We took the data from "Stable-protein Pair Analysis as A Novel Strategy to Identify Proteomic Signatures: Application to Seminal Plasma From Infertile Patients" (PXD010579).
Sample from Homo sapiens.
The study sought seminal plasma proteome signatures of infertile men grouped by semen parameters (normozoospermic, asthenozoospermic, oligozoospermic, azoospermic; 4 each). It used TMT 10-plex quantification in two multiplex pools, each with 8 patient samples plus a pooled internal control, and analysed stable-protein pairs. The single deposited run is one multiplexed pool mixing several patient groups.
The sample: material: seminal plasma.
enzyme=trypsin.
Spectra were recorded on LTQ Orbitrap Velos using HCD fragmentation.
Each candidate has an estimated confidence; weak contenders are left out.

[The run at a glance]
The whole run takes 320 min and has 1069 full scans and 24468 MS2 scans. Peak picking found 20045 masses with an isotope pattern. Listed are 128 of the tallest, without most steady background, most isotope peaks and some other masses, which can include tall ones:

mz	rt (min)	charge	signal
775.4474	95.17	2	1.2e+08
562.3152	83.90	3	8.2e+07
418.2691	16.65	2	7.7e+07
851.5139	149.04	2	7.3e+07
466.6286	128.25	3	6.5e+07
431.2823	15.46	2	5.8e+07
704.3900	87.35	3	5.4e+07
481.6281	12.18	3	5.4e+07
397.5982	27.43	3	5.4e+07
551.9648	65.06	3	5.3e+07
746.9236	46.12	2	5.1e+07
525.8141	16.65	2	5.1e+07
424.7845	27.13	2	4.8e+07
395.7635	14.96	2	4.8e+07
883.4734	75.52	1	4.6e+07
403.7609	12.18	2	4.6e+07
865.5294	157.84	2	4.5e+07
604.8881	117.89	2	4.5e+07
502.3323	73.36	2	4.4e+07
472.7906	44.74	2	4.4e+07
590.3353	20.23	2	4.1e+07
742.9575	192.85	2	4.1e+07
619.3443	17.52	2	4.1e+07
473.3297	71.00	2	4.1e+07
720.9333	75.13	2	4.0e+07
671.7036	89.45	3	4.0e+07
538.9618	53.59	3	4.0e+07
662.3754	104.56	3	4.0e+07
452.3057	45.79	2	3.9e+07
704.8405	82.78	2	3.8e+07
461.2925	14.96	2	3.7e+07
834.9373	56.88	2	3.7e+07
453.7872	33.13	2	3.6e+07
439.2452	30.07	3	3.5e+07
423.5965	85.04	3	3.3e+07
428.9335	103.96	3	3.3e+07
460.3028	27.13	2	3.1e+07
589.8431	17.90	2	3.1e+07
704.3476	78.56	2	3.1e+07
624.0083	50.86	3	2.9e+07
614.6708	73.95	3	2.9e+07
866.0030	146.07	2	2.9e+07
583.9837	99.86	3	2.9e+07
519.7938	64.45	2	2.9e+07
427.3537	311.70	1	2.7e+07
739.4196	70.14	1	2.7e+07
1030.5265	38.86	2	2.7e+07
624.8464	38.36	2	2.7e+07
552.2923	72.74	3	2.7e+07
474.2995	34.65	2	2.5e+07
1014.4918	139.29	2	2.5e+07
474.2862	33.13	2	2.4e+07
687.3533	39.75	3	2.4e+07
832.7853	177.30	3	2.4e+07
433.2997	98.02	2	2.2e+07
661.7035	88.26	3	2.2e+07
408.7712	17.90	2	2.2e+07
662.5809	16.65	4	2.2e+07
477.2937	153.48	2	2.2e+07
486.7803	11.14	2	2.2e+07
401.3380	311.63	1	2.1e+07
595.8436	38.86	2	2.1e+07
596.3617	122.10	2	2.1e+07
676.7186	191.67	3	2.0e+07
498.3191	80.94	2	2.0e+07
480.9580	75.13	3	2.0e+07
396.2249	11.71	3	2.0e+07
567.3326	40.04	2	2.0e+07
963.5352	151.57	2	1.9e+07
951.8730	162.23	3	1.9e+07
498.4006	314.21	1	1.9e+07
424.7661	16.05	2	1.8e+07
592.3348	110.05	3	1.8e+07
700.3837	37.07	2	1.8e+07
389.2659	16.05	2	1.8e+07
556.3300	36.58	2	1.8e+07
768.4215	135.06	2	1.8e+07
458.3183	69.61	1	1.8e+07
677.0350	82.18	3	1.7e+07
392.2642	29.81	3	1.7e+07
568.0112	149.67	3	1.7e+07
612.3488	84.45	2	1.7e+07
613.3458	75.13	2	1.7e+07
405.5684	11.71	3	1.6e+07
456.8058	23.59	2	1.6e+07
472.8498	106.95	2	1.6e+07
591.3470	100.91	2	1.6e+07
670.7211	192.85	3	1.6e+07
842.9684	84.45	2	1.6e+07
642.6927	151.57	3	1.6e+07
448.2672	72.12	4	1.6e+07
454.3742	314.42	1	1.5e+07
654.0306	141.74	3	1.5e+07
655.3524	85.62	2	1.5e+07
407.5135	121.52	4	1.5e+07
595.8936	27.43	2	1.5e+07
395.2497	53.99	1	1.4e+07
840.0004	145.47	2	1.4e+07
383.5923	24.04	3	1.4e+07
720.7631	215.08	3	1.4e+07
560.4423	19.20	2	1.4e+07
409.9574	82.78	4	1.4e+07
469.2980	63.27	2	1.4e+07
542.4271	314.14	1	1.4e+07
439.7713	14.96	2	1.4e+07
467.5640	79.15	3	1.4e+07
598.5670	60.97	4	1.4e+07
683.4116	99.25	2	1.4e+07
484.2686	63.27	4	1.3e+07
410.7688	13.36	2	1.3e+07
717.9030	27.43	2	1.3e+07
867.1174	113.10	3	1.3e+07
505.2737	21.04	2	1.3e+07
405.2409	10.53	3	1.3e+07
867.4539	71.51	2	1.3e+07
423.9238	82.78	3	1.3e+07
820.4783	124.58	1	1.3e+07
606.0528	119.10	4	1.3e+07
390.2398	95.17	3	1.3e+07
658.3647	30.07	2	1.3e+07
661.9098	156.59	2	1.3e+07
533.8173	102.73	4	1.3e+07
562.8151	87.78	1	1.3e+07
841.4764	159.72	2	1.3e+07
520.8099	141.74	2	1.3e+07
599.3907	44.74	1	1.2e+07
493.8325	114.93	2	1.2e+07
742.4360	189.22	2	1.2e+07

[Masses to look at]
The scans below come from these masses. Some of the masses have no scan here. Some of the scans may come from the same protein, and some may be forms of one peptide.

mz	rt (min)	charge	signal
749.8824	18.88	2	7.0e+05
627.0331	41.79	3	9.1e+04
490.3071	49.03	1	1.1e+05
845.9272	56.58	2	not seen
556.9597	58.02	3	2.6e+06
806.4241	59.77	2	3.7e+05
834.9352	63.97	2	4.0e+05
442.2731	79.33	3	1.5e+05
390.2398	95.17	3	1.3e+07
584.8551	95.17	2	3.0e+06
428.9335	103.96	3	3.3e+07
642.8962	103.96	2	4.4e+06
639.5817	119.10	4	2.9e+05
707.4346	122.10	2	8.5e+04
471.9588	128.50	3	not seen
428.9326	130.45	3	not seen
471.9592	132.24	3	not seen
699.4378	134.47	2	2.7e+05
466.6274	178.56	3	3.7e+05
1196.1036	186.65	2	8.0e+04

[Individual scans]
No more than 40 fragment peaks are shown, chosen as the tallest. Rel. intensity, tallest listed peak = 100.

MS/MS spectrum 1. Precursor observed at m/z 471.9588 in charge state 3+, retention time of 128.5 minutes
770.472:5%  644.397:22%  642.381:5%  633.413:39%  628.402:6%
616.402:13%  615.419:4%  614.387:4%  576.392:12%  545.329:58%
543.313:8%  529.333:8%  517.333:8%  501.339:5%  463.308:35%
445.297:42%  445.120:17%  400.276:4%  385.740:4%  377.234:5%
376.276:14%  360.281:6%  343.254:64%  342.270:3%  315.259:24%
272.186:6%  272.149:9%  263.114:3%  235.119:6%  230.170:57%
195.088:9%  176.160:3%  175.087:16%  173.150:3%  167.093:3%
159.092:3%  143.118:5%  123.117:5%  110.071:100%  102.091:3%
Peaks accounted for: y(1) +K(tmt) 376.276, y(2) +S 463.308, y(3) +L 576.392, y(4) +G 633.413, y(5) +H 770.472, y(5)++ 385.740, b(1) +(tmt)-L 343.254, b(2) +W(ox) 545.329, b(3) +V 644.397, y(2)-H2O 445.297, a(1) 315.259, a(2) 517.333, a(3) 616.402, internal-HG-CO 167.093, internal-HG 195.088, imm(H) 110.071, imm(W) 159.092, cleaved tag 230.170
Potential peptides: {"(tmt)-LW(ox)VHGLSK(tmt)": "moderate"}

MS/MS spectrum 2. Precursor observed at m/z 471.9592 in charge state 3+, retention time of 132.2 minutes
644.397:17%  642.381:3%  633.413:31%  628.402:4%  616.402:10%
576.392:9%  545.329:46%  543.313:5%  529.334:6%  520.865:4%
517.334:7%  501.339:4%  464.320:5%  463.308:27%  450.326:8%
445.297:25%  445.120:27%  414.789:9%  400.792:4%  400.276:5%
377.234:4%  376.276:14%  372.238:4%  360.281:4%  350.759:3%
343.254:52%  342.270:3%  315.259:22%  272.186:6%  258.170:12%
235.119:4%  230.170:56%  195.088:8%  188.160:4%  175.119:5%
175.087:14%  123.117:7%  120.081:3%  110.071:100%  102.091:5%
Peaks accounted for: y(1) +K(tmt) 376.276, y(2) +S 463.308, y(3) +L 576.392, y(4) +G 633.413, b(1) +(tmt)-L 343.254, b(2) +W(ox) 545.329, b(3) +V 644.397, y(2)-H2O 445.297, a(1) 315.259, a(2) 517.334, a(3) 616.402, internal-HG 195.088, imm(H) 110.071, cleaved tag 230.170
Potential peptides: {"(tmt)-LW(ox)VHGLSK(tmt)": "moderate"}

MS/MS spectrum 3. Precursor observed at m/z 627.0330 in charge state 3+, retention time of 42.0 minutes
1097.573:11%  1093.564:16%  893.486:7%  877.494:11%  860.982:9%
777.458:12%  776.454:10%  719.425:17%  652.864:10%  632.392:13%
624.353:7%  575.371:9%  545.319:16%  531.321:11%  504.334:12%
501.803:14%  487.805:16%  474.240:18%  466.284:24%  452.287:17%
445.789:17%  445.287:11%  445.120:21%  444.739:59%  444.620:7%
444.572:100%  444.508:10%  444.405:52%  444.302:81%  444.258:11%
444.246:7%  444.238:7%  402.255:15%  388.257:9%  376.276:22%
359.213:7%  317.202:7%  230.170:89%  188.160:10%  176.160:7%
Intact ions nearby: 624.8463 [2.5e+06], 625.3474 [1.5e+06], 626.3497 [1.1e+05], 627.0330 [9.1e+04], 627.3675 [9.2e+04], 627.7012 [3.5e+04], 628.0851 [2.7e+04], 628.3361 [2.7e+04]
Peaks accounted for: y(1) +K(tmt) 376.276, y(2) +Q 504.334, y(3) +A 575.371, y(4) +G 632.392, y(5) +S 719.425, y(7) +SA 877.494, b(1) +(tmt)-S 317.202, b(3)++ +K(tmt)E 402.255, b(4)++ +Q 466.284, b(5)++ +A 501.803, b(6)++ +S 545.319, b(8)++ +AS 624.353, b(9)++ +G 652.864, cleaved tag 230.170
Potential peptides: {"(tmt)-SK(tmt)EQASASGAQK(tmt)": "very strong"}

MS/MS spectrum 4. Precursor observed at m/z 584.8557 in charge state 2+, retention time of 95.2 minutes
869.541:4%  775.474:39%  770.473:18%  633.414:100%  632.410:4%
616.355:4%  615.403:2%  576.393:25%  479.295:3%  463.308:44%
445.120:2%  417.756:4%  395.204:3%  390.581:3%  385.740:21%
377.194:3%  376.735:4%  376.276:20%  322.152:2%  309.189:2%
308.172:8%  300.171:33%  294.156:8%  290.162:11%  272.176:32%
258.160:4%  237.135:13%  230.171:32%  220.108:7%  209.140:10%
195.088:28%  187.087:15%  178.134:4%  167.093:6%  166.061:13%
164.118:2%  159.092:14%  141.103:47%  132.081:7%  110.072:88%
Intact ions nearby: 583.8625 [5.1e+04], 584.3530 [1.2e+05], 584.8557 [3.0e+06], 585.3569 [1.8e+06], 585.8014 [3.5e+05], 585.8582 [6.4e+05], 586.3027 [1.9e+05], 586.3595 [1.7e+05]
Peaks accounted for: y(1) +K(tmt) 376.276, y(2) +S 463.308, y(3) +L 576.393, y(4) +G 633.414, y(5) +H 770.473, y(5)++ 385.740, y(6) +V 869.541, b(2) +LW 300.171, y(4)-H2O 615.403, y(5)-H2O++ 376.735, a(2) 272.176, internal-HG-CO 167.093, internal-HG 195.088, internal-VH-CO 209.140, internal-VH 237.135, internal-VHG 294.156, internal-HGL 308.172, internal-HGLS 395.204, imm(H) 110.072, imm(W) 159.092, cleaved tag 230.171
Potential peptides: {"LWVHGLSK(tmt)": "very strong"}

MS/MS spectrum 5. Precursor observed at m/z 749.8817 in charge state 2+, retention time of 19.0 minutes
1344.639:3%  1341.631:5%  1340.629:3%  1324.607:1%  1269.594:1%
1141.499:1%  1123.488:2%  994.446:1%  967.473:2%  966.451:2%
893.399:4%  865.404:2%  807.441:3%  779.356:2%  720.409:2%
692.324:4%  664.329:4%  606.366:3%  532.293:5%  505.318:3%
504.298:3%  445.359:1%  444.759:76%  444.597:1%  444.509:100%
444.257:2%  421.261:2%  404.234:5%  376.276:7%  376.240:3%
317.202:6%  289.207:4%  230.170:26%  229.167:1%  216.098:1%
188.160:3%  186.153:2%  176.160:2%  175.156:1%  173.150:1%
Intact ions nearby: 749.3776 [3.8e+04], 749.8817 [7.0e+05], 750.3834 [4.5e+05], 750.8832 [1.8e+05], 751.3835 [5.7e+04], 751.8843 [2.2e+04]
Peaks accounted for: y(1) +K(tmt) 376.276, y(2) +E 505.318, y(3) +T 606.366, y(4) +N 720.409, y(5) +S 807.441, y(6) +C(cam) 967.473, b(1) +(tmt)-S 317.202, b(2) +S 404.234, b(3) +Q 532.293, b(4) +C(cam) 692.324, b(5) +S 779.356, b(6) +N 893.399, b(7) +T 994.446, b(8) +E 1123.488, a(1) 289.207, a(2) 376.240, a(3) 504.298, a(4) 664.329, a(6) 865.404, a(7) 966.451, cleaved tag 230.170
Potential peptides: {"(tmt)-SSQC(cam)SNTEK(tmt)": "very strong"}

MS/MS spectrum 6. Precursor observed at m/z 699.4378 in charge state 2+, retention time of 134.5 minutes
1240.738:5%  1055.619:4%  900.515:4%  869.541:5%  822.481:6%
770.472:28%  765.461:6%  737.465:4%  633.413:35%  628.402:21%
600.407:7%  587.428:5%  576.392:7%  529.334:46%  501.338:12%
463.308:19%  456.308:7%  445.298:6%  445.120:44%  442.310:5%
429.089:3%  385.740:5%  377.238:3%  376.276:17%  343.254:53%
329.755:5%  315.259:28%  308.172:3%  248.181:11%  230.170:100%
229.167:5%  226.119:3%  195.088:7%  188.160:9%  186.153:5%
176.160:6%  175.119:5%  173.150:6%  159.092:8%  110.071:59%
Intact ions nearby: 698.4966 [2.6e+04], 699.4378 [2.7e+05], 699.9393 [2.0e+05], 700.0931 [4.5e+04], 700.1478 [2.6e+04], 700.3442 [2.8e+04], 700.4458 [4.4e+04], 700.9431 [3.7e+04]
Compared with scan 4, the neutral mass is about 229.16 Da heavier. Shared peaks include scan 4's y(1), y(2), y(3), y(4), y(5), y(5)++ and y(6). Moved by the same mass: that scan's b(2) to 529.334.
Peaks accounted for: y(1) +K(tmt) 376.276, y(2) +S 463.308, y(3) +L 576.392, y(4) +G 633.413, y(5) +H 770.472, y(5)++ 385.740, y(6) +V 869.541, y(7) +W 1055.619, b(1) +(tmt)-L 343.254, b(2) +W 529.334, b(3) +V 628.402, b(4) +H 765.461, b(5) +G 822.481, y(2)-H2O 445.298, a(1) 315.259, a(2) 501.338, a(3) 600.407, a(4) 737.465, internal-HG 195.088, internal-HGL 308.172, imm(H) 110.071, imm(W) 159.092, cleaved tag 230.170
Potential peptides: {"(tmt)-LWVHGLSK(tmt)": "very strong"}

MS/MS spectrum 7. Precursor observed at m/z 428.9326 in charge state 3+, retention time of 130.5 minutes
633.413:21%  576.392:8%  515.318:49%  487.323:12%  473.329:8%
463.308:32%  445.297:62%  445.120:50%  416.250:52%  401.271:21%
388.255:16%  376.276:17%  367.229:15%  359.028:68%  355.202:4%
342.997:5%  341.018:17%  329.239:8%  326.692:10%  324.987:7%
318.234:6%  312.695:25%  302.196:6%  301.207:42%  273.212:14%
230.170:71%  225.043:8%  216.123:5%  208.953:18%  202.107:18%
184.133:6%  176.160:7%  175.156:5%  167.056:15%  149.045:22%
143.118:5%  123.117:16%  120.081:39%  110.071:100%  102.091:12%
Against scan 6, this peptide measures about 113.09 Da lighter. Shared peaks include that scan's y(1), y(2), y(3) and y(4). Moved by the same mass: that scan's b(2) to 416.250 (b(1) here), b(3) to 515.318 (b(2) here).
Peaks accounted for: y(1) +K(tmt) 376.276, y(2) +S 463.308, y(3) +L 576.392, y(4) +G 633.413, b(1) +(tmt)-W 416.250, b(2) +V 515.318, b(3)++ +H 326.692, b(4)++ +G 355.202, y(2)-H2O 445.297, a(1) 388.255, a(2) 487.323, imm(H) 110.071, cleaved tag 230.170
Potential peptides: {"(tmt)-WVHGLSK(tmt)": "very strong"}

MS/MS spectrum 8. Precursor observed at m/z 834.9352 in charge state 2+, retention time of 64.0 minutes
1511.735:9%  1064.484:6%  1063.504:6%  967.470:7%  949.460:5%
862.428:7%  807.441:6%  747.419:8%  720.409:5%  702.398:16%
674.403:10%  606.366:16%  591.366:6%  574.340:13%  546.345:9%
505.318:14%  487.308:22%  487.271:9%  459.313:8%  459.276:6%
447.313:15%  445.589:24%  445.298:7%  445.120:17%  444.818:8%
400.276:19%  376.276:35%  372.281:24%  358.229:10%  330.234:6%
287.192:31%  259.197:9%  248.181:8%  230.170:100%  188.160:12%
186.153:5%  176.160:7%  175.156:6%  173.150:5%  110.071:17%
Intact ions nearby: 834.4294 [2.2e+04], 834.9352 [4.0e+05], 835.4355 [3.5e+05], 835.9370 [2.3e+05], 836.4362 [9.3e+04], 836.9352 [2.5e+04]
Against scan 5, this peptide measures about 170.11 Da heavier. Shared peaks include scan 5's y(1), y(2), y(3), y(4), y(5) and y(6). Moved by the same mass: that scan's b(1) to 487.308 (b(3) here), b(2) to 574.340 (b(4) here), b(3) to 702.398 (b(5) here), b(4) to 862.428 (b(6) here), b(5) to 949.460 (b(7) here).
Peaks accounted for: y(1) +K(tmt) 376.276, y(2) +E 505.318, y(3) +T 606.366, y(4) +N 720.409, y(5) +S 807.441, y(6) +C(cam) 967.470, b(1) +(tmt)-G 287.192, b(2) +L 400.276, b(3) +S 487.308, b(4) +S 574.340, b(5) +Q 702.398, b(6) +C(cam) 862.428, b(7) +S 949.460, b(8) +N 1063.504, a(1) 259.197, a(2) 372.281, a(3) 459.313, a(4) 546.345, a(5) 674.403, cleaved tag 230.170
Potential peptides: {"(tmt)-GLSSQC(cam)SNTEK(tmt)": "very strong"}

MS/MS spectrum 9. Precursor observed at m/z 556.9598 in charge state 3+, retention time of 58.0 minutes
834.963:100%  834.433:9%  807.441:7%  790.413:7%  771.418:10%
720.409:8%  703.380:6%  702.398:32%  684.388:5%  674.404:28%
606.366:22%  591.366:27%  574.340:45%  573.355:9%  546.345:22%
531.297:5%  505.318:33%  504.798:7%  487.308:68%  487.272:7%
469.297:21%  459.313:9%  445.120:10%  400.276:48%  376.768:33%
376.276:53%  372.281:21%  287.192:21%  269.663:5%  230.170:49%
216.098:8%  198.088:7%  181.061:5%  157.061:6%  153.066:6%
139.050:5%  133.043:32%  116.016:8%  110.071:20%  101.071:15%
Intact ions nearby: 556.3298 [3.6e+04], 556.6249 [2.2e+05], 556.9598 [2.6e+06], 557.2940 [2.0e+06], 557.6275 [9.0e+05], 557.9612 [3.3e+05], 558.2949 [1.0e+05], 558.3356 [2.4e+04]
The same neutral mass as scan 8, in a different charge state, but 6 min earlier. The peaks in common include scan 8's b(3), b(4), b(5), y(1), y(2), y(3), y(4) and y(5).
Peaks accounted for: y(1) +K(tmt) 376.276, y(2) +E 505.318, y(3) +T 606.366, y(4) +N 720.409, y(5) +S 807.441, b(1) +(tmt)-G 287.192, b(2) +L 400.276, b(3) +S 487.308, b(4) +S 574.340, b(5) +Q 702.398, y(4)-NH3 703.380, y(5)-NH3 790.413, b(3)-H2O 469.297, b(5)-H2O 684.388, a(2) 372.281, a(3) 459.313, a(4) 546.345, a(5) 674.404, internal-SQ-H2O 198.088, internal-SQ 216.098, imm(Q) 101.071, imm(C(cam)) 133.043, cleaved tag 230.170
Potential peptides: {"(tmt)-GLSSQC(cam)SNTEK(tmt)": "very strong"}

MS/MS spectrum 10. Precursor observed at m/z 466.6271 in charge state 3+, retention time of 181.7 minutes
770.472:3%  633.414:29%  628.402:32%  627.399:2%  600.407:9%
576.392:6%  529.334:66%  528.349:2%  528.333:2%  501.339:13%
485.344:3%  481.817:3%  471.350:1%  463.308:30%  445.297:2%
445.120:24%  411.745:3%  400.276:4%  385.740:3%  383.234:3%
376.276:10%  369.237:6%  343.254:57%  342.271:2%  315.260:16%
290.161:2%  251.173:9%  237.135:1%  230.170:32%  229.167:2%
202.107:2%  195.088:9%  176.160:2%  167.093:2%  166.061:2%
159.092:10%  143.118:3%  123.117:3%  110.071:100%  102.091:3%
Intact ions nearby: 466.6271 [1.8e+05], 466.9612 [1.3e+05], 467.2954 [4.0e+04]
The same neutral mass as scan 6, in a different charge state, but 47 min later. Shared peaks include scan 6's b(2), b(3), y(1), y(2), y(3), y(4), y(5) and y(5)++.
Peaks accounted for: y(1) +K(tmt) 376.276, y(2) +S 463.308, y(3) +L 576.392, y(4) +G 633.414, y(5) +H 770.472, y(5)++ 385.740, b(1) +(tmt)-L 343.254, b(2) +W 529.334, b(3) +V 628.402, b(4)++ +H 383.234, b(5)++ +G 411.745, y(2)-H2O 445.297, a(1) 315.260, a(2) 501.339, a(3) 600.407, internal-HG-CO 167.093, internal-HG 195.088, internal-VH 237.135, imm(H) 110.071, imm(W) 159.092, cleaved tag 230.170
Potential peptides: {"(tmt)-LWVHGLSK(tmt)": "very strong"}

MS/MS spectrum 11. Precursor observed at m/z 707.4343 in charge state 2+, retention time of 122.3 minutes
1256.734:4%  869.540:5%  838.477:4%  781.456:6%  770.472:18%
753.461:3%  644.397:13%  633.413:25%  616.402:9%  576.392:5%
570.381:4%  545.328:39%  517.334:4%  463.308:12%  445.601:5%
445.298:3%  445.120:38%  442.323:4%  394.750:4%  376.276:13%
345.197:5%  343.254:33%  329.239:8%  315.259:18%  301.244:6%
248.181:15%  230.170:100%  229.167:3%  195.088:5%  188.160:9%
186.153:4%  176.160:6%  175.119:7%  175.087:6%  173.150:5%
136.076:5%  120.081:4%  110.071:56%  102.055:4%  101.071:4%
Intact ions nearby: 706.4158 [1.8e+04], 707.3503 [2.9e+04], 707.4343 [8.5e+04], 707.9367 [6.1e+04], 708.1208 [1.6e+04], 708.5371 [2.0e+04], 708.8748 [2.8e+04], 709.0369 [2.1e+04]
Against scan 6, the neutral mass is about 15.99 Da heavier. Shared peaks include that scan's b(1), y(1), y(2), y(3), y(4), y(5) and y(6). Moved by the same mass: scan 6's b(2) to 545.328, b(3) to 644.397, b(4) to 781.456, b(5) to 838.477.
Peaks accounted for: y(1) +K(tmt) 376.276, y(2) +S 463.308, y(3) +L 576.392, y(4) +G 633.413, y(5) +H 770.472, y(6) +V 869.540, b(1) +(tmt)-L 343.254, b(2) +W(ox) 545.328, b(3) +V 644.397, b(4) +H 781.456, b(5) +G 838.477, y(2)-H2O 445.298, a(1) 315.259, a(2) 517.334, a(3) 616.402, a(4) 753.461, internal-HG 195.088, imm(H) 110.071, cleaved tag 230.170
Potential peptides: {"(tmt)-LW(ox)VHGLSK(tmt)": "strong"}

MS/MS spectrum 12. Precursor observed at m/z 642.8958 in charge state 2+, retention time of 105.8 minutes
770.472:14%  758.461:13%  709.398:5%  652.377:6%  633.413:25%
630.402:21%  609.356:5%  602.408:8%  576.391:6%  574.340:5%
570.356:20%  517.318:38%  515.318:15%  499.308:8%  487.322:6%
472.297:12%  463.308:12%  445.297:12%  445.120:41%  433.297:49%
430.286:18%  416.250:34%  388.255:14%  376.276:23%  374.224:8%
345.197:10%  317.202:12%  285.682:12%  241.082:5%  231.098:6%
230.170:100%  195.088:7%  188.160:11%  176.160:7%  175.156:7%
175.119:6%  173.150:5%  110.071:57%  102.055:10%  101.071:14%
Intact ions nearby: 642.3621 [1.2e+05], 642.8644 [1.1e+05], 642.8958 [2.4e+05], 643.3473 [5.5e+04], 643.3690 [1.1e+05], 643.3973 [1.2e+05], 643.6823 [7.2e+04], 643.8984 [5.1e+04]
Same neutral mass as scan 7, in a different charge state, but 25 min earlier. Recurring here: that scan's b(1), b(2), y(1), y(2), y(3) and y(4).
Peaks accounted for: y(1) +K(tmt) 376.276, y(2) +S 463.308, y(3) +L 576.391, y(4) +G 633.413, y(5) +H 770.472, b(1) +(tmt)-W 416.250, b(2) +V 515.318, b(3) +H 652.377, b(4) +G 709.398, y(2)-H2O 445.297, a(1) 388.255, a(2) 487.322, imm(H) 110.071, cleaved tag 230.170
Potential peptides: {"(tmt)-WVHGLSK(tmt)": "very strong"}

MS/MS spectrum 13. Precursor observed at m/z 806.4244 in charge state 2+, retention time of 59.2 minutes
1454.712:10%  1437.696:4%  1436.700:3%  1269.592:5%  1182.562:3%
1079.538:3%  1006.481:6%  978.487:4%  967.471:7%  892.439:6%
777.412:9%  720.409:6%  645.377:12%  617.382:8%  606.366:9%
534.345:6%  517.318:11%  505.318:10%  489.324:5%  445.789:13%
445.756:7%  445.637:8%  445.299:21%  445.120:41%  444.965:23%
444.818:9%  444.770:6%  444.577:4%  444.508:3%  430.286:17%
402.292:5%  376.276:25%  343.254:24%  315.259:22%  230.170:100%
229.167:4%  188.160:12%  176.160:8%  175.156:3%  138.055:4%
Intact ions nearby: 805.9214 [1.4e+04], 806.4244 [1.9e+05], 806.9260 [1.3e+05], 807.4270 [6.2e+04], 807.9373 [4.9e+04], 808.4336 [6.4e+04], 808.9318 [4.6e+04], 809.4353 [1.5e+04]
Relative to scan 8, the neutral mass is about 57.02 Da lighter. The peaks in common include scan 8's y(1), y(2), y(3), y(4) and y(6). Moved by the same mass: that scan's b(2) to 343.254 (b(1) here), b(3) to 430.286 (b(2) here), b(4) to 517.318 (b(3) here), b(5) to 645.377 (b(4) here), b(7) to 892.439 (b(6) here).
Peaks accounted for: y(1) +K(tmt) 376.276, y(2) +E 505.318, y(3) +T 606.366, y(4) +N 720.409, y(6) +C(cam)S 967.471, y(8) +SQ 1182.562, y(9) +S 1269.592, b(1) +(tmt)-L 343.254, b(2) +S 430.286, b(3) +S 517.318, b(4) +Q 645.377, b(6) +C(cam)S 892.439, b(7) +N 1006.481, a(1) 315.259, a(2) 402.292, a(3) 489.324, a(4) 617.382, a(7) 978.487, cleaved tag 230.170
Potential peptides: {"(tmt)-LSSQC(cam)SNTEK(tmt)": "very strong"}

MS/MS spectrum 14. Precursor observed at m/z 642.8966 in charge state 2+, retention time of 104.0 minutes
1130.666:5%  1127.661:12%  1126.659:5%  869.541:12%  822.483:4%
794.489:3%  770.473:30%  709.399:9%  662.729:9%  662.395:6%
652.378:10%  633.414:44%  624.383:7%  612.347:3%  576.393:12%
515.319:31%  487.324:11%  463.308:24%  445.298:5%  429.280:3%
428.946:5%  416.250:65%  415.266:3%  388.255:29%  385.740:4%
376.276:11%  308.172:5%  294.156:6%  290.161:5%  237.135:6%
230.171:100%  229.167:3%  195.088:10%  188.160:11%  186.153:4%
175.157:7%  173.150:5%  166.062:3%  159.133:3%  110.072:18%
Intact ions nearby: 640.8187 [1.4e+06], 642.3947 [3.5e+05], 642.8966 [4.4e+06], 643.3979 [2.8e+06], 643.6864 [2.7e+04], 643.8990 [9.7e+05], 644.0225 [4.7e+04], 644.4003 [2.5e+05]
Same precursor as scan 12, but 2 min earlier. Recurring here: that scan's b(2), b(3), b(4), y(1), y(2), y(3), y(4) and y(5).
Peaks accounted for: y(1) +K(tmt) 376.276, y(2) +S 463.308, y(3) +L 576.393, y(4) +G 633.414, y(5) +H 770.473, y(5)++ 385.740, y(6) +V 869.541, b(1) +(tmt)-W 416.250, b(2) +V 515.319, b(3) +H 652.378, b(4) +G 709.399, b(5) +L 822.483, y(2)-H2O 445.298, a(1) 388.255, a(2) 487.324, a(3) 624.383, a(5) 794.489, internal-HG 195.088, internal-VH 237.135, internal-VHG 294.156, internal-HGL 308.172, imm(H) 110.072, cleaved tag 230.171
Potential peptides: {"(tmt)-WVHGLSK(tmt)": "very strong"}

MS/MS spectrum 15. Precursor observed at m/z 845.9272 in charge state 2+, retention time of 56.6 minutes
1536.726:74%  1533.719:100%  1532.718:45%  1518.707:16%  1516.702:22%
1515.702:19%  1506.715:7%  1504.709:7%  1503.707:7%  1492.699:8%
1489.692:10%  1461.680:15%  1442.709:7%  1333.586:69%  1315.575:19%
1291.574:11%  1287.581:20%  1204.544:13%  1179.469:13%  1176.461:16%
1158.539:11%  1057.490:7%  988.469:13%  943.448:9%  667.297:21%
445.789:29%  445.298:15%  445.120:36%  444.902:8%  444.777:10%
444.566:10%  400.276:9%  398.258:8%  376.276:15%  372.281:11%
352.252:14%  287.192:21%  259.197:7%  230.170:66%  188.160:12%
Peaks accounted for: y(1) +K(tmt) 376.276, y(8) 1204.544, y(9) +S 1291.574, b(1) +(tmt)-G 287.192, b(2) +L 400.276, b(10) 1315.575, a(1) 259.197, a(2) 372.281, a(10) 1287.581, cleaved tag 230.170
Potential peptides: {"(tmt)-GLSSQC(cam)SNTEK(tmt), carrying a sodium ion in place of a proton (+21.982 Da) at an undetermined site": "weak"}

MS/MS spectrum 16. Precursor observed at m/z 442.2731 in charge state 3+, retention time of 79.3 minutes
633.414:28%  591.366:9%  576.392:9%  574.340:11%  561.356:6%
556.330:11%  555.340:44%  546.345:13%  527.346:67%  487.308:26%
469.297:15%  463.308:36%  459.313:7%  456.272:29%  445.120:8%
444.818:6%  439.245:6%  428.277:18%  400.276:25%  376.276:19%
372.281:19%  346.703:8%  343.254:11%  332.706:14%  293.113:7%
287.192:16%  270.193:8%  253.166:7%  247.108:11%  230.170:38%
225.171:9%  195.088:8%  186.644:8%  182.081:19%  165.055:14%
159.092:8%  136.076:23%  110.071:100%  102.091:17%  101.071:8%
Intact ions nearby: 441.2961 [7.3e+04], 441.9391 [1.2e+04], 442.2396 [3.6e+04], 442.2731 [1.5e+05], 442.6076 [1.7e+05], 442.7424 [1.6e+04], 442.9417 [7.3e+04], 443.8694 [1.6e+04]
Against scan 14, the neutral mass is about 40.02 Da heavier. The peaks in common include that scan's y(1), y(2), y(3) and y(4). Moved by the same mass: that scan's b(1) to 456.272 (b(3) here), b(2) to 555.340 (b(4) here).
Peaks accounted for: y(1) +K(tmt) 376.276, y(2) +S 463.308, y(3) +L 576.392, y(4) +G 633.414, b(2) +RL 270.193, b(3) +W 456.272, b(4) +V 555.340, b(5)++ +H 346.703, b(2)-NH3 253.166, b(3)-NH3 439.245, a(3) 428.277, a(4) 527.346, internal-HG 195.088, imm(H) 110.071, imm(W) 159.092, cleaved tag 230.170
Potential peptides: {"RLWVHGLSK(tmt)": "very strong"}

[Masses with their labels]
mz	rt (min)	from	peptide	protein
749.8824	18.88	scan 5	(tmt)-SSQC(cam)SNTEK(tmt)	SEMG2
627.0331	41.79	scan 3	(tmt)-SK(tmt)EQASASGAQK(tmt)	SEMG2
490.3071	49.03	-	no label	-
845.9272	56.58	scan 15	(tmt)-GLSSQC(cam)SNTEK(tmt) with a sodium ion in place of a proton (+21.982 Da) (unlocalised) (only a guess)	SEMG2, if the peptide is right
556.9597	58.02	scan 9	(tmt)-GLSSQC(cam)SNTEK(tmt)	SEMG2
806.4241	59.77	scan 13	(tmt)-LSSQC(cam)SNTEK(tmt)	SEMG2
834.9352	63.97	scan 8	(tmt)-GLSSQC(cam)SNTEK(tmt)	SEMG2
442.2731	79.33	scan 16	RLWVHGLSK(tmt)	SEMG2 (or a close relative)
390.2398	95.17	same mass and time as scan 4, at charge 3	LWVHGLSK(tmt)	SEMG2 (or a close relative)
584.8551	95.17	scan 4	LWVHGLSK(tmt)	SEMG2 (or a close relative)
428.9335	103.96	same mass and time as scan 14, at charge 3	(tmt)-WVHGLSK(tmt)	SEMG2 (or a close relative)
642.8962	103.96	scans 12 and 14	(tmt)-WVHGLSK(tmt)	SEMG2 (or a close relative)
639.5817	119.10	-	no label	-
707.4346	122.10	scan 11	(tmt)-LW(ox)VHGLSK(tmt)	SEMG2 (or a close relative)
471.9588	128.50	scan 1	(tmt)-LW(ox)VHGLSK(tmt) (uncertain)	SEMG2 (or a close relative), if the peptide is right
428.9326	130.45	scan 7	(tmt)-WVHGLSK(tmt)	SEMG2 (or a close relative)
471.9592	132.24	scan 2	(tmt)-LW(ox)VHGLSK(tmt) (uncertain)	SEMG2 (or a close relative), if the peptide is right
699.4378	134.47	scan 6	(tmt)-LWVHGLSK(tmt)	SEMG2 (or a close relative)
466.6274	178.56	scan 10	(tmt)-LWVHGLSK(tmt)	SEMG2 (or a close relative)
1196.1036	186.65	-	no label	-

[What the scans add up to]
- Scans 3, 4, 5, 6, 7, 8, 9, 10, 11, 12, 13, 14 and 16: 7 peptides of Semenogelin-2 (SEMG2, Q02383). These scans cover residues 154-183 of its 582 residues. 3 of the peptides could also come from a close relative. Scans 1, 2 and 15 may belong here too.